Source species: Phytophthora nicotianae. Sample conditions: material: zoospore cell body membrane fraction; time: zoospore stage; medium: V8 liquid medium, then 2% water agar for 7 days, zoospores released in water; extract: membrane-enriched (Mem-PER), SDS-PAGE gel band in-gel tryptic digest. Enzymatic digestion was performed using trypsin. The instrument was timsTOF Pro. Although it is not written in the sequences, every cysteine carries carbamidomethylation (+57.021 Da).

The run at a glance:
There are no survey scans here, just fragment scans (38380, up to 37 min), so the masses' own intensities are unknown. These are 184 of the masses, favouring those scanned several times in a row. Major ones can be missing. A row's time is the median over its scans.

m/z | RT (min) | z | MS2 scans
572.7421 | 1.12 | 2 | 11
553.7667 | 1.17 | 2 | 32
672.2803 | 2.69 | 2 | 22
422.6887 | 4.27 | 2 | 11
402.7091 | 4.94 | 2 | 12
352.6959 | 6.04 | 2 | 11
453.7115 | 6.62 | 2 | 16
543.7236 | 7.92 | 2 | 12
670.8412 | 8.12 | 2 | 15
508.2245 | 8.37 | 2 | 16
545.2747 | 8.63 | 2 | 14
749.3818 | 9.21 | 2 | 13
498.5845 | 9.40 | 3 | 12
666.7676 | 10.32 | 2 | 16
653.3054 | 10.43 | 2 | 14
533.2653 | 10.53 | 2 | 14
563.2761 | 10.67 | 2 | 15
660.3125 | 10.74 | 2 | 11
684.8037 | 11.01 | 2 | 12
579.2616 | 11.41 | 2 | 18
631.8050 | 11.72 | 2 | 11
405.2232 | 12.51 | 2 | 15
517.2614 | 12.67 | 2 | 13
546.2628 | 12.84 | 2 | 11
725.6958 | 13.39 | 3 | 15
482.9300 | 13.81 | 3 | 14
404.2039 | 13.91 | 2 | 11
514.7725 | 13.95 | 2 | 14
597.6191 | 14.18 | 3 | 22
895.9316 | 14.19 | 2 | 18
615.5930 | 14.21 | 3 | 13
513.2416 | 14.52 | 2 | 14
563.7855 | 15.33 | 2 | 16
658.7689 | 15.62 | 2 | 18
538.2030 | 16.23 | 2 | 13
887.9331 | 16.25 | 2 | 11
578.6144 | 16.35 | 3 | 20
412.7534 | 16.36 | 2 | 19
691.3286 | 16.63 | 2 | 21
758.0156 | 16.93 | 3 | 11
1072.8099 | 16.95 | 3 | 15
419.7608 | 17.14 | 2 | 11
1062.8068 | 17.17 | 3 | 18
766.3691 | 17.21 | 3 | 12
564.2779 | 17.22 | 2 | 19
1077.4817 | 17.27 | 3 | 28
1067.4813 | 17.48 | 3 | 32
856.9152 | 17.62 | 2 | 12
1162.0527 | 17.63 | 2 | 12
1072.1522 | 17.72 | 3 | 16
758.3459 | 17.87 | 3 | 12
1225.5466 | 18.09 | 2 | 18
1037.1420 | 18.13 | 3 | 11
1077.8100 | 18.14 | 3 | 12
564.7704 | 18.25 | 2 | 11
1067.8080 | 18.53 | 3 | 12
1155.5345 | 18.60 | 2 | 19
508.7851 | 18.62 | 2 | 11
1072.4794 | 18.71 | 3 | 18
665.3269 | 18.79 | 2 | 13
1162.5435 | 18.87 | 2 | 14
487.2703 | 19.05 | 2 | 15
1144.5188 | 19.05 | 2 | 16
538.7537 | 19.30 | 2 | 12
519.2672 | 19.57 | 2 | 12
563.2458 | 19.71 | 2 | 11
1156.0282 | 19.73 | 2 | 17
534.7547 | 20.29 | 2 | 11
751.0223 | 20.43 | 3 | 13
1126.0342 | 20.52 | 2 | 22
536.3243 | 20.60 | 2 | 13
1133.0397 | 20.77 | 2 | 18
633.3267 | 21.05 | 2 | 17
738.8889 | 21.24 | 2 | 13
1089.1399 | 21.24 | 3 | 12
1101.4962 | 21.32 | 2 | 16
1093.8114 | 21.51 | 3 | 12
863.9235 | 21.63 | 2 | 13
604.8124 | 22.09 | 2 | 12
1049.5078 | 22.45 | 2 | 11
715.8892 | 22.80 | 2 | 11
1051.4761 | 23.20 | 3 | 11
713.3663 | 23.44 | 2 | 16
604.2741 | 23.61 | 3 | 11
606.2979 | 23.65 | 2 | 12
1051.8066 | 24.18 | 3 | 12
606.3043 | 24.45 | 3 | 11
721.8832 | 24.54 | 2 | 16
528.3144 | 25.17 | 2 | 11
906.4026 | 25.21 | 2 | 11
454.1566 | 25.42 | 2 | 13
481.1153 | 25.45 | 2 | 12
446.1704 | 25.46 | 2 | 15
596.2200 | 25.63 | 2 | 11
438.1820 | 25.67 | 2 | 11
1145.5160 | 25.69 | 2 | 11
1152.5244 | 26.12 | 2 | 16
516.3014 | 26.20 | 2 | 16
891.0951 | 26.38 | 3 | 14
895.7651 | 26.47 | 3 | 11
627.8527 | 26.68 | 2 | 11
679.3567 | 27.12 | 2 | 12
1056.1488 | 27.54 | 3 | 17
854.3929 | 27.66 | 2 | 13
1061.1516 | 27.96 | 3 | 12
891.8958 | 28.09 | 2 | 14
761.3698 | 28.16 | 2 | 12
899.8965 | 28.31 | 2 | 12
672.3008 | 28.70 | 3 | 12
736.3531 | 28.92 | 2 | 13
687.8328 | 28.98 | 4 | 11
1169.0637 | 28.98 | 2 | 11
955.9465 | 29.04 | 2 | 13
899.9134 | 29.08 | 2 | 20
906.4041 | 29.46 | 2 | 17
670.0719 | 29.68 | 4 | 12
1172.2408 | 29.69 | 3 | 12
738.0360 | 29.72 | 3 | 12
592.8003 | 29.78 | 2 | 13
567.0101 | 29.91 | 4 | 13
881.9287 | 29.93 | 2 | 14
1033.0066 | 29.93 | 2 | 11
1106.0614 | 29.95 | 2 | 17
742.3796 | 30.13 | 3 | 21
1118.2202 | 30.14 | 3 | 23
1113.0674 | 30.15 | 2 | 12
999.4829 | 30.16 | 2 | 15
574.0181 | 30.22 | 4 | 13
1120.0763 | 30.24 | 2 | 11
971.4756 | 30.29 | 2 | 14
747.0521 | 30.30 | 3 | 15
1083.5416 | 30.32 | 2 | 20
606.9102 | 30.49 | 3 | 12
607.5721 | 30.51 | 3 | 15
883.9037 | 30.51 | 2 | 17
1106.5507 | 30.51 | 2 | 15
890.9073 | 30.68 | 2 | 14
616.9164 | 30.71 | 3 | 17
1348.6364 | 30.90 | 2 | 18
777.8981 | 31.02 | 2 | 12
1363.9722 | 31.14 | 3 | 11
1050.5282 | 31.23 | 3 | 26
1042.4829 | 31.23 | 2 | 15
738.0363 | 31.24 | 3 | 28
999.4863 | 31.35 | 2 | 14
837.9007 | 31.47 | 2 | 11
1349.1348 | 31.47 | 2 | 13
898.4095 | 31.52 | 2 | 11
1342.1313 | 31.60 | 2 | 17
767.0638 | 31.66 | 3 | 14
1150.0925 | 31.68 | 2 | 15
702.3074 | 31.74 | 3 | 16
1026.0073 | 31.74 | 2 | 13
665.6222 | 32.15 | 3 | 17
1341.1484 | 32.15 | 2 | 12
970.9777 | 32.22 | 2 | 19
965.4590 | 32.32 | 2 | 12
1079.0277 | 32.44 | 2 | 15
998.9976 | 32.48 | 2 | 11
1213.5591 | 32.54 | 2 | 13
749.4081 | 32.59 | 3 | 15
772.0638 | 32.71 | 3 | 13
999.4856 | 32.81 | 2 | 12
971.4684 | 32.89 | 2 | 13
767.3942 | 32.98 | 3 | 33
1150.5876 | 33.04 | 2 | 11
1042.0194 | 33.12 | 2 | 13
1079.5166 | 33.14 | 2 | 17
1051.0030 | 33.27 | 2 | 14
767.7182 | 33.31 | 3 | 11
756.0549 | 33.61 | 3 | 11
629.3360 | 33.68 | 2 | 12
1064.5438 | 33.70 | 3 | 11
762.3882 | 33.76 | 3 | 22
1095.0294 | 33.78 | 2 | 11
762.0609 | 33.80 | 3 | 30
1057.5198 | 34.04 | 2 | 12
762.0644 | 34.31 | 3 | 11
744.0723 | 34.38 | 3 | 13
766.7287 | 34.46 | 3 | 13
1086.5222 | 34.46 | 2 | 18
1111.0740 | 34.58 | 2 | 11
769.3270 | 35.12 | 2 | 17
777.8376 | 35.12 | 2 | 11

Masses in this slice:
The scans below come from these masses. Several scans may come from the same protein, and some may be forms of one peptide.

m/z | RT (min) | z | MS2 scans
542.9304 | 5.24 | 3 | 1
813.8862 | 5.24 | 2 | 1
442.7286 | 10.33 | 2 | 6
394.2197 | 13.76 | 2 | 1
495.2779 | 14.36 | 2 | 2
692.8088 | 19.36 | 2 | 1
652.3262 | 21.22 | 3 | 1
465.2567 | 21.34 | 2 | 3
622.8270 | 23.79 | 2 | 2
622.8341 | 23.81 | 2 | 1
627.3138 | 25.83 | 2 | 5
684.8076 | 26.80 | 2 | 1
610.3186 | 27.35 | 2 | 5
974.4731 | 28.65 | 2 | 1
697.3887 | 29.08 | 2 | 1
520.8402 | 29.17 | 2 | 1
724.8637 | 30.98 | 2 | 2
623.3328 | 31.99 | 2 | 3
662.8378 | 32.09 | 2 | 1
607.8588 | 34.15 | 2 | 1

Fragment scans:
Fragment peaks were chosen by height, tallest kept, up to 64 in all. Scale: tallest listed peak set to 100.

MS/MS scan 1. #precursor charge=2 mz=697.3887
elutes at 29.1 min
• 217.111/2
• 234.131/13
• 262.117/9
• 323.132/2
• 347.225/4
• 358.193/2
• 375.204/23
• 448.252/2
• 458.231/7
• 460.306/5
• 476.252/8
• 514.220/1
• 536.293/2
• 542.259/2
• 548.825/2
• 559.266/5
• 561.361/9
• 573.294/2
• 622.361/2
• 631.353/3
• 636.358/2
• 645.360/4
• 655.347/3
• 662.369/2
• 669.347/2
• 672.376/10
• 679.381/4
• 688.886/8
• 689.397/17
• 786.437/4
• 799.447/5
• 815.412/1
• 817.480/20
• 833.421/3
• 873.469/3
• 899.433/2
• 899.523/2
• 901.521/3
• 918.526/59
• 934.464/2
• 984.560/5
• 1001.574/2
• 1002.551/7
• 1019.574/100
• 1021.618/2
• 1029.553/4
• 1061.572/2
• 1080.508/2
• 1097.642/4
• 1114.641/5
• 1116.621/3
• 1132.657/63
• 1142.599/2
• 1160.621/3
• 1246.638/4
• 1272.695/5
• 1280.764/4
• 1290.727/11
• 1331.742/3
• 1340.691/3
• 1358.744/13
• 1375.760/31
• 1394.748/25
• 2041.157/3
Proposed sequence: NFLTTQQTLLSK, probability 99%
Assignments:
mz,ion
262.117,b2
347.225,y3
375.204,b3
458.231,b4-H2O
460.306,y4
476.252,b4
561.361,y5
631.353,y11-H2O++
688.886,precursor-NH3++
815.412,b7-H2O
817.480,y7
833.421,b7
918.526,y8
934.464,b8
1001.574,y9-H2O
1002.551,y9-NH3
1019.574,y9
1029.553,b9-H2O
1114.641,y10-H2O
1132.657,y10
1160.621,b10

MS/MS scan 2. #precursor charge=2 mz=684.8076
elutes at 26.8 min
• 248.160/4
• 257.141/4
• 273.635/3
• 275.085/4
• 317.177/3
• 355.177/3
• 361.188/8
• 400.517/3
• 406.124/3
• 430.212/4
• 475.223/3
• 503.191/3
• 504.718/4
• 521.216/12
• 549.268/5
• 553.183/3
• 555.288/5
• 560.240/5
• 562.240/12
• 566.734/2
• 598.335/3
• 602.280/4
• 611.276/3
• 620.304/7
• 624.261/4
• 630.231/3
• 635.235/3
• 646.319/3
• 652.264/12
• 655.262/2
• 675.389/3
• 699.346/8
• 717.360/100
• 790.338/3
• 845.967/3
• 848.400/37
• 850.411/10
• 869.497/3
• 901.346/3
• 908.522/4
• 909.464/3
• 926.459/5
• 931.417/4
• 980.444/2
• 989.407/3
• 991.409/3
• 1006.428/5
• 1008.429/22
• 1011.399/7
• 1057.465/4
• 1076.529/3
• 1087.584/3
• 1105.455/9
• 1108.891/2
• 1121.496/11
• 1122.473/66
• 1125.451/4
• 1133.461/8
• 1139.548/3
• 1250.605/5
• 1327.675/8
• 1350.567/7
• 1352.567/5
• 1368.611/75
Proposed sequence: FVNCMPAWDTK, probability 99%
Assignments:
mz,ion
248.160,y2
355.177,internal PAW
361.188,b3
406.124,internal NCM
504.718,y8++
521.216,b4
549.268,y4
611.276,y10++
620.304,y5
624.261,a5
635.235,b5-NH3
652.264,b5
699.346,y6-H2O
717.360,y6
848.400,y7
989.407,b8-NH3
991.409,y8-NH3
1006.428,b8
1008.429,y8
1105.455,y9-NH3
1122.473,y9
1368.611,precursor

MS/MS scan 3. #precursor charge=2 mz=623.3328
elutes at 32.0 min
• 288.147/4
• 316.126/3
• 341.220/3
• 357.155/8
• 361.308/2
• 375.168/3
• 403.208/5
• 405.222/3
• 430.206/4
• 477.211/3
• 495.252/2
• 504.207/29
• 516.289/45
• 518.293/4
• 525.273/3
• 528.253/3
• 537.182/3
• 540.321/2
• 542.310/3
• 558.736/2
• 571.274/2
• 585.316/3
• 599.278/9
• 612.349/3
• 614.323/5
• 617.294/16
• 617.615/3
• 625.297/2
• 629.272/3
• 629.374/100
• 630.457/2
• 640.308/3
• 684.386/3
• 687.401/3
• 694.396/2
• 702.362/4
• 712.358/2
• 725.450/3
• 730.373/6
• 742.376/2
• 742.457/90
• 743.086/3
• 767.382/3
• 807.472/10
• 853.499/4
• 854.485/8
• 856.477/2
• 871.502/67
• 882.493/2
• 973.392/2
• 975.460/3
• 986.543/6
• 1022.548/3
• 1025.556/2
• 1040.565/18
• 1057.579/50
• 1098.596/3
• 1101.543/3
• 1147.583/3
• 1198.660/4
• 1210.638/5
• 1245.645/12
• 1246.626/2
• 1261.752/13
Proposed sequence: STWEILLNNR, probability 99%
Assignments:
mz,ion
341.220,internal LLN
357.155,b3-H2O
375.168,b3
403.208,y3
504.207,b4
516.289,y4
599.278,b5-H2O
612.349,y5-NH3
614.323,precursor-H2O++
617.294,b5
629.374,y5
730.373,b6
742.457,y6
871.502,y7
1057.579,y8

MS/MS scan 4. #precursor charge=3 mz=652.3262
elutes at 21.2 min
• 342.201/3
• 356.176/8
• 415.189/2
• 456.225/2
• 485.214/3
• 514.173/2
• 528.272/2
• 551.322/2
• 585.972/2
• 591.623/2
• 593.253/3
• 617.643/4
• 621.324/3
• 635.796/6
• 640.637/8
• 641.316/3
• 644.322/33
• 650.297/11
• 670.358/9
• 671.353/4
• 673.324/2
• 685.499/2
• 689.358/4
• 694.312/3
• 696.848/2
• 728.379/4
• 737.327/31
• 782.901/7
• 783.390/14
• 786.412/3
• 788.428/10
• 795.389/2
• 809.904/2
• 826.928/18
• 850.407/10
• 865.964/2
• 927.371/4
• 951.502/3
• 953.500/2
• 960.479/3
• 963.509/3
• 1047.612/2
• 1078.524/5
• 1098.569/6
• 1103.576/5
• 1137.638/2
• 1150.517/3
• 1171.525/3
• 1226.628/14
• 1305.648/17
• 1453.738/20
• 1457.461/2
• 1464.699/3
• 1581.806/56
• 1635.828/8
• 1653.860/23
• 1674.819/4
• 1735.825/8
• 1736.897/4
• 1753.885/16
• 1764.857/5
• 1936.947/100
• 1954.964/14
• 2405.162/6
Proposed sequence: SNTAQNLQFYVEEQKR, probability 99%
Assignments:
mz,ion
670.358,y10++
671.353,y5-H2O
689.358,y5
782.901,y12-NH3++
788.428,y6
826.928,y13++
951.502,y7
1098.569,y8
1150.517,b10-NH3
1226.628,y9
1453.738,y11
1581.806,y12
1635.828,y13-NH3
1753.885,y14
1954.964,precursor

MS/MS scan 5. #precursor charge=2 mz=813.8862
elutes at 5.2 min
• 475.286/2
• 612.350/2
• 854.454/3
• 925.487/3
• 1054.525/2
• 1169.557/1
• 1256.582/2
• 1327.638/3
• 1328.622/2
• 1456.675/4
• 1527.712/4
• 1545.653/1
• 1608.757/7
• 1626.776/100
Proposed sequence: VAEASDEANQHTLNK, probability 99%
Assignments:
mz,ion
475.286,y4
612.350,y5
854.454,y7
925.487,y8
1054.525,y9
1169.557,y10
1256.582,y11
1327.638,y12
1456.675,y13
1527.712,y14
1626.776,precursor

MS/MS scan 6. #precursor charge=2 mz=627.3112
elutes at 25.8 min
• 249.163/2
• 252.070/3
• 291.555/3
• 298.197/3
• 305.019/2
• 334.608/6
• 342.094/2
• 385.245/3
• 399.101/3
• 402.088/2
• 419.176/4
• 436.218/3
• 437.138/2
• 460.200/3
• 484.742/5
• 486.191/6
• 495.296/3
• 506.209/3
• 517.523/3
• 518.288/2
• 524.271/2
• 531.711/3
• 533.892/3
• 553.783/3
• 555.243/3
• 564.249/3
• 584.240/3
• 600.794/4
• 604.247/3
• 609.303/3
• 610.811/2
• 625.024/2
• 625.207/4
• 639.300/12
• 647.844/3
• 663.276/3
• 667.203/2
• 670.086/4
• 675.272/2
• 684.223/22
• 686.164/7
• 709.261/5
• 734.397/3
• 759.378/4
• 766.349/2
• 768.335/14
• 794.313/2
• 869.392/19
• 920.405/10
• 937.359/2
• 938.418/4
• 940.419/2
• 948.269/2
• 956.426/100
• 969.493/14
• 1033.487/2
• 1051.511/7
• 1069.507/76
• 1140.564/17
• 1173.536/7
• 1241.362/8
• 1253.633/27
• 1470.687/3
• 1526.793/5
Proposed sequence: LALSTEDFETK, probability 99%
Assignments:
mz,ion
385.245,b4
524.271,y4
639.300,y5
768.335,y6
869.392,y7
938.418,y8-H2O
956.426,y8
1051.511,y9-H2O
1069.507,y9
1253.633,precursor

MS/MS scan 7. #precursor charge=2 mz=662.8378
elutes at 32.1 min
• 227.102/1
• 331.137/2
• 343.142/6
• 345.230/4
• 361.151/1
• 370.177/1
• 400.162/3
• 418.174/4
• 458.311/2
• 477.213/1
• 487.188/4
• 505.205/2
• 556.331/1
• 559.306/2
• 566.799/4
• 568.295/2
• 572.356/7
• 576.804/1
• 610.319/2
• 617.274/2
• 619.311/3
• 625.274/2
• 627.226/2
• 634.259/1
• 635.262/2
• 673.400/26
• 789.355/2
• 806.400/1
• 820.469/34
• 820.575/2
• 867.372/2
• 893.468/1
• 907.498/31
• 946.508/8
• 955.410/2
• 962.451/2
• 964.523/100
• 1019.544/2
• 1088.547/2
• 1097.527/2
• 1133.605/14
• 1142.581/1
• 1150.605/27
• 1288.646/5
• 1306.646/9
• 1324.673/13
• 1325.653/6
Proposed sequence: SSWGSFTNLVAR, probability 99%
Assignments:
mz,ion
343.142,b3-H2O
345.230,y3
361.151,b3
400.162,b4-H2O
418.174,b4
458.311,y4
477.213,a5
487.188,b5-H2O
505.205,b5
566.799,y10-H2O++
572.356,y5
610.319,y11-H2O++
619.311,y11++
634.259,b6-H2O
673.400,y6
820.469,y7
867.372,b8
907.498,y8
946.508,y9-H2O
962.451,b9-H2O
964.523,y9
1150.605,y10
1324.673,precursor

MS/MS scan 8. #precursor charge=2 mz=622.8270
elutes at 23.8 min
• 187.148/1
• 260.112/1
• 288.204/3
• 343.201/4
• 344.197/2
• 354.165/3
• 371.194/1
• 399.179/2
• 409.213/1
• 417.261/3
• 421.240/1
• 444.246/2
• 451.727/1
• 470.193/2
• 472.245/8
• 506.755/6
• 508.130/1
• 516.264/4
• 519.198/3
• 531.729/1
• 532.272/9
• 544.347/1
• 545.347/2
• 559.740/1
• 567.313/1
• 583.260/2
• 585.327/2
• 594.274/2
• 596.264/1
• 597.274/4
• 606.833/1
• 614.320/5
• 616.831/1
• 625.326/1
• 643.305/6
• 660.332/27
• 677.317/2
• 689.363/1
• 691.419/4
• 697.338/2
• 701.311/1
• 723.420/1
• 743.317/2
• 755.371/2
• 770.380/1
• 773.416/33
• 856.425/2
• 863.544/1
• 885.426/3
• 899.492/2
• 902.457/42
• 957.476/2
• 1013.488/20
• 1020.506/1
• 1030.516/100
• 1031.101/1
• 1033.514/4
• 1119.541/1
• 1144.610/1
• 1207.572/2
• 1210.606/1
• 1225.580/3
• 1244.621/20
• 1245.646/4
Proposed sequence: TIQEIQDELR, probability 99%
Assignments:
mz,ion
288.204,y2
343.201,b3
371.194,internal IQE
444.246,a4
451.727,y7++
472.245,b4
506.755,y8-H2O++
532.272,y4
567.313,b5-H2O
585.327,b5
614.320,precursor-NH3++
643.305,y5-NH3
660.332,y5
773.416,y6
885.426,y7-NH3
902.457,y7
1013.488,y8-NH3
1030.516,y8

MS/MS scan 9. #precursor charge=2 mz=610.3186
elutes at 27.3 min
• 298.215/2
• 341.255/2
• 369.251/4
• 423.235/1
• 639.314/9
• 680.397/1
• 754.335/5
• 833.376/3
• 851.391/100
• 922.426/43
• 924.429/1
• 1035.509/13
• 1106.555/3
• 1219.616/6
Proposed sequence: LAIAPDTDFTR, probability 99%
Assignments:
mz,ion
298.215,b3
341.255,a4
369.251,b4
423.235,y3
639.314,y5
754.335,y6
833.376,y7-H2O
851.391,y7
922.426,y8
1035.509,y9
1106.555,y10

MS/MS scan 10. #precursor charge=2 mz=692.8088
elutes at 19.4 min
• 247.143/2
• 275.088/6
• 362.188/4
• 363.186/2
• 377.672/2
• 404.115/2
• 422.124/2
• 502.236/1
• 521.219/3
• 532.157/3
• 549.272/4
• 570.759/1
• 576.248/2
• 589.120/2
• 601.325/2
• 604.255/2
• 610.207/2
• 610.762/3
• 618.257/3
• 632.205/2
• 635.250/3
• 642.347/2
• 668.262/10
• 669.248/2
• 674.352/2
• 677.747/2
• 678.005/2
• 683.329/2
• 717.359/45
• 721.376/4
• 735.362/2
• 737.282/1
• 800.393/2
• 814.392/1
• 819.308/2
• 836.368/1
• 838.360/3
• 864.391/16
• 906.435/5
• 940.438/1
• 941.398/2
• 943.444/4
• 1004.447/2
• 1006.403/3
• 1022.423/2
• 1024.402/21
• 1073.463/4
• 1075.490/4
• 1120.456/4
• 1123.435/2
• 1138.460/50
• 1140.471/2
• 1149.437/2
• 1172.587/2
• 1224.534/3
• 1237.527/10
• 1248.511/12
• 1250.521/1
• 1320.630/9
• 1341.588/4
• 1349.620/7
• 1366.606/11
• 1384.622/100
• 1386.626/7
Against scan 2, the neutral mass is about 16.00 Da heavier. Shared peaks include that scan's b4, y4 and y6. Shifted by that mass: that scan's b5 to 668.262, b8 to 1022.423, y7 to 864.391, y9 to 1138.460.
Proposed sequence: FVNCM[Oxidation]PAWDTK, probability 99%
Assignments:
mz,ion
247.143,b2
363.186,y3
521.219,b4
549.272,y4
604.255,b5-CH4SO
610.762,y10-NH3++
668.262,b5
717.359,y6
800.393,y7-CH4SO
819.308,b7-NH3
864.391,y7
1006.403,y8-H2O
1022.423,b8
1120.456,y9-H2O
1138.460,y9
1237.527,y10

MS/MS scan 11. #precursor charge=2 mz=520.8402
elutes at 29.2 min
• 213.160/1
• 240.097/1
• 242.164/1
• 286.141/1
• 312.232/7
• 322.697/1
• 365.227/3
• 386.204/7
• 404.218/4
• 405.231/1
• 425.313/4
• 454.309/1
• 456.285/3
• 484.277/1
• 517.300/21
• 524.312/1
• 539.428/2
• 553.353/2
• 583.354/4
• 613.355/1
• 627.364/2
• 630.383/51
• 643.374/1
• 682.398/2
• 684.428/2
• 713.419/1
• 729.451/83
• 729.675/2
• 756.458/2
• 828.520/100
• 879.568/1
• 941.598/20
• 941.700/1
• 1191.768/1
Proposed sequence: VLVVLIQEK, probability 99%
Assignments:
mz,ion
213.160,b2
312.232,b3
365.227,y6++
386.204,y3-H2O
404.218,y3
425.313,internal LVVL
484.277,internal LIQE
517.300,y4
613.355,y5-NH3
630.383,y5
729.451,y6
828.520,y7
941.598,y8

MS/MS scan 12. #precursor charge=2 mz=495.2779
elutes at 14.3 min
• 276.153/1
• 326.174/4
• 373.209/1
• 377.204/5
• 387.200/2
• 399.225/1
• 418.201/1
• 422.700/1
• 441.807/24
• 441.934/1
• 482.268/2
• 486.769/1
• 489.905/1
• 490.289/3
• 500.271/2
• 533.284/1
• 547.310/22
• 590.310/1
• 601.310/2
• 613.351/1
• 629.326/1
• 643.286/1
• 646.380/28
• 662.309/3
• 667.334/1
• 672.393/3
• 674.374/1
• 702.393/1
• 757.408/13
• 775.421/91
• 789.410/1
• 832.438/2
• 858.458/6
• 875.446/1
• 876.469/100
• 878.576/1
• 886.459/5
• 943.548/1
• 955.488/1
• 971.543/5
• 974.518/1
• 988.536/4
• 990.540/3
Proposed sequence: ITEVGLTEK, probability 99%
Assignments:
mz,ion
276.153,y2
326.174,b3-H2O
377.204,y3
399.225,internal EVGL
482.268,b5-H2O
486.769,precursor-NH3++
490.289,y4
500.271,b5
547.310,y5
613.351,b6
646.380,y6
757.408,y7-H2O
775.421,y7
858.458,y8-H2O
876.469,y8

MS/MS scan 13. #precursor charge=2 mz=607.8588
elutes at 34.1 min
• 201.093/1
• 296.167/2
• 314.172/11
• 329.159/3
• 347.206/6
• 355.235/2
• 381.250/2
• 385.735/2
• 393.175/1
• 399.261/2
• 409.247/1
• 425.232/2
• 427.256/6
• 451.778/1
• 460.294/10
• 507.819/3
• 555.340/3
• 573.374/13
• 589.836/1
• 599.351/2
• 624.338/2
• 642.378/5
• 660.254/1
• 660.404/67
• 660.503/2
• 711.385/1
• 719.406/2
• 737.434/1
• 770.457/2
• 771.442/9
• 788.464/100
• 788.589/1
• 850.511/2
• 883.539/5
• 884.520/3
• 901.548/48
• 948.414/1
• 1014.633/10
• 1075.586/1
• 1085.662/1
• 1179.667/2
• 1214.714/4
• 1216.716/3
Proposed sequence: EALLQSLITAR, probability 99%
Assignments:
mz,ion
314.172,b3
347.206,y3
355.235,internal LLQ
385.735,y7-H2O++
399.261,a4
409.247,b4-H2O
427.256,b4
460.294,y4
507.819,y9++
573.374,y5
599.351,precursor-NH3++
624.338,b6-H2O
660.404,y6
770.457,y7-H2O
771.442,y7-NH3
788.464,y7
850.511,b8-H2O
883.539,y8-H2O
884.520,y8-NH3
901.548,y8
1014.633,y9
1085.662,y10
1214.714,precursor

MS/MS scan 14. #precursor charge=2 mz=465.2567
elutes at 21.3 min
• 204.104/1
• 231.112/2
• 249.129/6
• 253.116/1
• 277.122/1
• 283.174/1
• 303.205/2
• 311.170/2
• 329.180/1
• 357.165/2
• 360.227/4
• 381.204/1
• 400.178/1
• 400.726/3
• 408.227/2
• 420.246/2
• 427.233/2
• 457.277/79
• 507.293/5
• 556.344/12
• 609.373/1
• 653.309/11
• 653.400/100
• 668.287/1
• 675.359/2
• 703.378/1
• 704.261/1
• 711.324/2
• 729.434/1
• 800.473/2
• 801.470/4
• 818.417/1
Proposed sequence: EFPVPGGVK, probability 99%
Assignments:
mz,ion
249.129,a2
277.122,b2
303.205,y3
360.227,y4
408.227,internal PVPGG
457.277,y5
507.293,internal PVPGGV
556.344,y6
653.400,y7
800.473,y8

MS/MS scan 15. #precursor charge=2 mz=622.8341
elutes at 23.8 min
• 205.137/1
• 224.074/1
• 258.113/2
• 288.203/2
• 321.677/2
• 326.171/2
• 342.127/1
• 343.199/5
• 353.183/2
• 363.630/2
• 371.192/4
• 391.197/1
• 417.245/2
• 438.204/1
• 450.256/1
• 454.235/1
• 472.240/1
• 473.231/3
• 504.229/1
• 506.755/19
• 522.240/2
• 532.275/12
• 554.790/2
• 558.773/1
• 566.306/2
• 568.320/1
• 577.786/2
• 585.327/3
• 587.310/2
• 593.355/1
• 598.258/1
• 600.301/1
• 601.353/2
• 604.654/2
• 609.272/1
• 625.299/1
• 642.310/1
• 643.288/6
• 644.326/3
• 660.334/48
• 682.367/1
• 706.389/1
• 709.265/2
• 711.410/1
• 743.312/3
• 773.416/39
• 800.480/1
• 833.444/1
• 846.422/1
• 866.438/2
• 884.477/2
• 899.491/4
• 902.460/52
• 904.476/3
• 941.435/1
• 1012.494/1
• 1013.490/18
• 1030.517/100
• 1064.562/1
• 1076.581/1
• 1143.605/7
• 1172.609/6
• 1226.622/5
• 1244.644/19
The same precursor as scan 8 and at about the same time. The peaks in common include scan 8's b4, b5, y2, y4, y5, y6, y7 and y8.
Proposed sequence: TIQEIQDELR, probability 99%
Assignments:
mz,ion
288.203,y2
326.171,b3-NH3
343.199,b3
353.183,internal IQE-H2O
371.192,internal IQE
417.245,y3
454.235,b4-H2O
472.240,b4
506.755,y8-H2O++
532.275,y4
585.327,b5
660.334,y5
773.416,y6
902.460,y7
1013.490,y8-NH3
1030.517,y8
1143.605,y9
1244.644,precursor

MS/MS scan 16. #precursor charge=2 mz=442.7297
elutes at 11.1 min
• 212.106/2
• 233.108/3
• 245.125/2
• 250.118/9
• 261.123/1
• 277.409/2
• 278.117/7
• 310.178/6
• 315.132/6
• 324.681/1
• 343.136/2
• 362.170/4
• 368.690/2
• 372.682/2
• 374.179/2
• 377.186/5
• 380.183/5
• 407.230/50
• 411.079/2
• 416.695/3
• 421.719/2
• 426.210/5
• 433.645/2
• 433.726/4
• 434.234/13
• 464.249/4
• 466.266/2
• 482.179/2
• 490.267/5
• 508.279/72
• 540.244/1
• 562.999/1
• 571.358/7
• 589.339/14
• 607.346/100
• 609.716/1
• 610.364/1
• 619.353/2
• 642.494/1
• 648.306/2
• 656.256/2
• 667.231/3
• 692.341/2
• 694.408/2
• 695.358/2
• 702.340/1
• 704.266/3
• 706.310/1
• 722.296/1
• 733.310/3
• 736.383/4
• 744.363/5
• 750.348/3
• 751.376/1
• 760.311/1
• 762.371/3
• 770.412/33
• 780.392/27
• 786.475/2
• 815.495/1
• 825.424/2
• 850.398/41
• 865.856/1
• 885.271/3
Proposed sequence: NYVTPYK, probability 99%
Assignments:
mz,ion
250.118,a2
261.123,internal PY
278.117,b2
310.178,y2
362.170,internal TPY
377.186,b3
407.230,y3
433.726,precursor-H2O++
490.267,y4-H2O
508.279,y4
589.339,y5-H2O
607.346,y5
770.412,y6

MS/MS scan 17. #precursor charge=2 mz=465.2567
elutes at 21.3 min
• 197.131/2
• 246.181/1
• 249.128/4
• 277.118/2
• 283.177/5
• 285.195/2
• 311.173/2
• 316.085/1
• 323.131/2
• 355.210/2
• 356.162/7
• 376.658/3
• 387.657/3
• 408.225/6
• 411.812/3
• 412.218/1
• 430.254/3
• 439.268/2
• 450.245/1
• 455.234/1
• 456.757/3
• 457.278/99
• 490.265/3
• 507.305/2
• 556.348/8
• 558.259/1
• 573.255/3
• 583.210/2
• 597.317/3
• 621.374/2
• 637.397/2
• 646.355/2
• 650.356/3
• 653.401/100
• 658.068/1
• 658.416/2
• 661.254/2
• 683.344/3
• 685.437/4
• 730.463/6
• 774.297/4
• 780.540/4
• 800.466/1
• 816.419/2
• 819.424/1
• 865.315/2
The same precursor as scan 14 and at about the same time. Recurring here: that scan's b2, y5, y6, y7 and y8.
Proposed sequence: EFPVPGGVK, probability 99%
Assignments:
mz,ion
246.181,y2
277.118,b2
285.195,y3-H2O
311.173,internal VPGG
356.162,b3-H2O
408.225,internal PVPGG
455.234,b4-H2O
457.278,y5
556.348,y6
653.401,y7
800.466,y8

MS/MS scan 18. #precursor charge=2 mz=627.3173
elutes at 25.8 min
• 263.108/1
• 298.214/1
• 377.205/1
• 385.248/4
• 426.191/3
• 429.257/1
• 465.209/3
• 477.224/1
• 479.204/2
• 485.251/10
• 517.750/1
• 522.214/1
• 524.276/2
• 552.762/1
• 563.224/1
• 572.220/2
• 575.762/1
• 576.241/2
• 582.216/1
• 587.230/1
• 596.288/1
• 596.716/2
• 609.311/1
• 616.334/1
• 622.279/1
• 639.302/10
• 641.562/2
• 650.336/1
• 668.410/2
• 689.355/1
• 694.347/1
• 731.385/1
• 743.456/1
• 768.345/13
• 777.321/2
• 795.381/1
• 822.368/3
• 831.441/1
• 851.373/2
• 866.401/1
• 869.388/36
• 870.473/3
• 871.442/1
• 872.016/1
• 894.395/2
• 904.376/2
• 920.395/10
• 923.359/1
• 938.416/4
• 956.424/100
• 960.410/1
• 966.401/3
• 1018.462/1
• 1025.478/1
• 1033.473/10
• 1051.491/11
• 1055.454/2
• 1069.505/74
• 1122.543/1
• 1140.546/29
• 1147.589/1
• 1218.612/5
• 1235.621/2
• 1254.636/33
Same precursor as scan 6 and at about the same time. Shared peaks include that scan's b4, y4, y5, y6, y7, y8 and y9.
Proposed sequence: LALSTEDFETK, probability 99%
Assignments:
mz,ion
298.214,b3
377.205,y3
385.248,b4
426.191,y7-H2O++
524.276,y4
622.279,y5-NH3
639.302,y5
768.345,y6
869.388,y7
938.416,y8-H2O
956.424,y8
1051.491,y9-H2O
1069.505,y9
1122.543,y10-H2O
1140.546,y10

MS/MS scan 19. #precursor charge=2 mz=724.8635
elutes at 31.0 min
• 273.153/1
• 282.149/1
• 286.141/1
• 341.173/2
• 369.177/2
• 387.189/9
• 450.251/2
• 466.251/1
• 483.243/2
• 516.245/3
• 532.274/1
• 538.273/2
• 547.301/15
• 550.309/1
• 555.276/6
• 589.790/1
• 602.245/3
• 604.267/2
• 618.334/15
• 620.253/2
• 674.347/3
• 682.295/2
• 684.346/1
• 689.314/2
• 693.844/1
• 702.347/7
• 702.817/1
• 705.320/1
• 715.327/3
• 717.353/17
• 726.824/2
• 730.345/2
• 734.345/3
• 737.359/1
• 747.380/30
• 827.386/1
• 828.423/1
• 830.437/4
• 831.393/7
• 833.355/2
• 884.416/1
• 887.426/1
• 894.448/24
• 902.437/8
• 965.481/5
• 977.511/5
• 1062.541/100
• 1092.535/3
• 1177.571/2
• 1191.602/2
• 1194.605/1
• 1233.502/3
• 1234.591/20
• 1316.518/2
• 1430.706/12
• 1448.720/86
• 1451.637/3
Proposed sequence: TLGDPAFEAPFQR, probability 99%
Assignments:
mz,ion
286.141,internal LGD
369.177,b4-H2O
387.189,b4
450.251,y3
483.243,y8++
516.245,internal PAFEA
547.301,y4
555.276,b6
618.334,y5
674.347,y12++
684.346,b7-H2O
702.347,b7
730.345,y6-NH3
747.380,y6
831.393,b8
884.416,b9-H2O
894.448,y7
902.437,b9
965.481,y8
1062.541,y9
1177.571,y10
1234.591,y11
1448.720,precursor
Another precursor seems to contribute: EEVDFIIDEANR (2+), giving y5 604.267, y6 717.353, y7 830.437, y8 977.511, y9 1092.535, y10 1191.602

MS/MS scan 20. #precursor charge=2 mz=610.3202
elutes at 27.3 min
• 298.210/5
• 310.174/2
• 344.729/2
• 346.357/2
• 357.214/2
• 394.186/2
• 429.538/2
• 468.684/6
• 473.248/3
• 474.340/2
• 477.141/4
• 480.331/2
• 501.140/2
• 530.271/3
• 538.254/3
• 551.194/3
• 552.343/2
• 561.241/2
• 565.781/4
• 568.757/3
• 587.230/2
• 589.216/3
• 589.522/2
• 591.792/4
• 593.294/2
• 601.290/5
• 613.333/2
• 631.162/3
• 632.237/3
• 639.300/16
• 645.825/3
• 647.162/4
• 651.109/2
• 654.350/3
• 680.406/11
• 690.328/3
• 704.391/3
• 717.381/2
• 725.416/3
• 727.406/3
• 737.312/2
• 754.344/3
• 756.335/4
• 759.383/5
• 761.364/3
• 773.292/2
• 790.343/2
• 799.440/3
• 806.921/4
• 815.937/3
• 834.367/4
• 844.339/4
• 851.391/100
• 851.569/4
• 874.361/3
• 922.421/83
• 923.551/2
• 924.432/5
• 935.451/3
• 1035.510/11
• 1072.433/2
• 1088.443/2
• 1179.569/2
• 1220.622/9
The same precursor as scan 9 and at about the same time. The peaks in common include that scan's b3, y5, y6, y7, y8 and y9.
Proposed sequence: LAIAPDTDFTR, probability 99%
Assignments:
mz,ion
298.210,b3
538.254,y4
639.300,y5
737.312,y6-NH3
754.344,y6
834.367,y7-NH3
851.391,y7
922.421,y8
1035.510,y9

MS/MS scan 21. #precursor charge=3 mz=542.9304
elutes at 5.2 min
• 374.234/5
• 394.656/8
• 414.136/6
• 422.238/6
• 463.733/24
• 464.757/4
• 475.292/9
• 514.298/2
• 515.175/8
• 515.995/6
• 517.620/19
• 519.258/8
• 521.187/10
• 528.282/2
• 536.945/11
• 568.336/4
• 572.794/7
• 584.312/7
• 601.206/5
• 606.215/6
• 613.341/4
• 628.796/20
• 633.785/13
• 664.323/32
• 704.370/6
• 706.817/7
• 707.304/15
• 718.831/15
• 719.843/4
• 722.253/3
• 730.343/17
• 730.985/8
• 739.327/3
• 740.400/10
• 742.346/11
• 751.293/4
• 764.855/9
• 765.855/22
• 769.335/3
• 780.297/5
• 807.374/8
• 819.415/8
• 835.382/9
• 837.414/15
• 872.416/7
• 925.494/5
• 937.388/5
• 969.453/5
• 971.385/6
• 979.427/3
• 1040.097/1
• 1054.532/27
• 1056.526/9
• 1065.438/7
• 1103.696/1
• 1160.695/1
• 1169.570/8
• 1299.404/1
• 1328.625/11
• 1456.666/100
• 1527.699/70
Same neutral mass as scan 5, at another charge and at about the same time. Shared peaks include that scan's y4, y8, y9, y10, y13 and y14.
Proposed sequence: VAEASDEANQHTLNK, probability 99%
Assignments:
mz,ion
374.234,y3
475.292,y4
519.258,y9-NH3++
628.796,y11++
664.323,y12++
719.843,y13-H2O++
740.400,y6
837.414,y7-NH3
925.494,y8
1054.532,y9
1169.570,y10
1456.666,y13
1527.699,y14

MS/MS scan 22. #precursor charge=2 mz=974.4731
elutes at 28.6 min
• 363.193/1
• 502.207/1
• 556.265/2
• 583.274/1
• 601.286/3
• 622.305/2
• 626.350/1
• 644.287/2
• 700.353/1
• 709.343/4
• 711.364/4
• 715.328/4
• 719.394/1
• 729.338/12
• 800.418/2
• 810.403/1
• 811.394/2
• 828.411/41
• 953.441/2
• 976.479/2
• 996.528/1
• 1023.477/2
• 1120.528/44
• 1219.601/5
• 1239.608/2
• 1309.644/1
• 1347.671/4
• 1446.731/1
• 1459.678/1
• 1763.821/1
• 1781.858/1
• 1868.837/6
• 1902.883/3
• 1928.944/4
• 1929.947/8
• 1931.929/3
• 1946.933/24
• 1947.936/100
Proposed sequence: ALSDDVQVPAGWSSTASEK, probability 99%
Assignments:
mz,ion
363.193,y3
502.207,b5
583.274,b6-H2O
601.286,b6
622.305,y6
709.343,y7
729.338,b7
800.418,a8
810.403,b8-H2O
811.394,b8-NH3
828.411,b8
1023.477,y10
1120.528,y11
1219.601,y12
1239.608,b12
1347.671,y13
1446.731,y14
1763.821,y17
1947.936,precursor

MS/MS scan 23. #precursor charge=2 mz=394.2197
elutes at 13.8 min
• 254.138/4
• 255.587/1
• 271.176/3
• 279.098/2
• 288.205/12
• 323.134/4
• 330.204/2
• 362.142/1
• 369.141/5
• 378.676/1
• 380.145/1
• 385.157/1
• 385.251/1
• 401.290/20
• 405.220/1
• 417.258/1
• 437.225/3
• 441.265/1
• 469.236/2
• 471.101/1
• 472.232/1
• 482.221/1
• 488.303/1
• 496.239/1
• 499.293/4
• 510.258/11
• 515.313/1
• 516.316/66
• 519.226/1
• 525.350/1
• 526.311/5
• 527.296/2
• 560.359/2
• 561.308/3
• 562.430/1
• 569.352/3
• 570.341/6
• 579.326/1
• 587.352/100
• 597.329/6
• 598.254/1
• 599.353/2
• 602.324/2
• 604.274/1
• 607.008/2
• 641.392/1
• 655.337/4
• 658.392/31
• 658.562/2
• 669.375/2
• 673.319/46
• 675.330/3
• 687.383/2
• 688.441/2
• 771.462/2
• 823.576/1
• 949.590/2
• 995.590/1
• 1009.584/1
Proposed sequence: EAADILR, probability 95%
Assignments:
mz,ion
271.176,y2-NH3
288.205,y2
369.141,b4-H2O
401.290,y3
499.293,y4-NH3
516.316,y4
587.352,y5
658.392,y6

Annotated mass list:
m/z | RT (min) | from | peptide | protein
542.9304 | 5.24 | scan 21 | VAEASDEANQHTLNK | ABC transporter domain-containing protein (W2NBW0)
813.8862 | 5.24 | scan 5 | VAEASDEANQHTLNK | ABC transporter domain-containing protein (W2NBW0)
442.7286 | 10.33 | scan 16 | NYVTPYK | ABC transporter domain-containing protein (W2NBW0)
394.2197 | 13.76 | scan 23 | EAADILR | Hexose transporter 1 (W2H926)
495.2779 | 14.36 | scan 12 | ITEVGLTEK | ABC transporter domain-containing protein (W2NBW0)
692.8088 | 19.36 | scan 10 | FVNCM[Oxidation]PAWDTK | ABC transporter domain-containing protein (W2NBW0)
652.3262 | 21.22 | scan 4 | SNTAQNLQFYVEEQKR | Hexose transporter 1 (W2H926)
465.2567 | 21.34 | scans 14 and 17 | EFPVPGGVK | ABC transporter domain-containing protein (W2NBW0)
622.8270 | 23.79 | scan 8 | TIQEIQDELR | Hexose transporter 1 (W2H926)
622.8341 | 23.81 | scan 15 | TIQEIQDELR | Hexose transporter 1 (W2H926)
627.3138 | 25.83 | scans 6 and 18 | LALSTEDFETK | ABC transporter domain-containing protein (W2NBW0)
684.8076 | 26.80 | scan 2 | FVNCMPAWDTK | ABC transporter domain-containing protein (W2NBW0)
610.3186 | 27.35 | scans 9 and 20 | LAIAPDTDFTR | ABC transporter domain-containing protein (W2NBW0)
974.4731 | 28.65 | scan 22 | ALSDDVQVPAGWSSTASEK | ABC transporter domain-containing protein (W2NBW0)
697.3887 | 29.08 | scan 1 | NFLTTQQTLLSK | ABC transporter domain-containing protein (W2NBW0)
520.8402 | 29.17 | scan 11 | VLVVLIQEK | ABC transporter domain-containing protein (W2NBW0)
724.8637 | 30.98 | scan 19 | TLGDPAFEAPFQR | ABC transporter domain-containing protein (W2NBW0)
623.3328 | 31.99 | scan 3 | STWEILLNNR | ABC transporter domain-containing protein (W2NBW0)
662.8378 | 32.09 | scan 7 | SSWGSFTNLVAR | Hexose transporter 1 (W2H926)
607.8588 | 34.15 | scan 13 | EALLQSLITAR | ABC transporter domain-containing protein (W2NBW0)

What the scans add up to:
- Scans 1, 2, 3, 5, 6, 9, 10, 11, 12, 13, 14, 16, 17, 18, 19, 20, 21 and 22: 13 peptides of ABC transporter domain-containing protein (L914_08969, W2NBW0). These scans cover residues 18-29, 60-78, 149-166, 267-279, 304-314, 428-436, 691-699, 802-810, 855-864, 927-937, 996-1010 and 1090-1100 of its 1948 residues.
- Scans 4, 7, 8, 15 and 23: 4 peptides of Hexose transporter 1 (AM587_10007237, W2H926). These scans cover residues 29-44, 75-86, 304-310 and 537-546 of its 555 residues.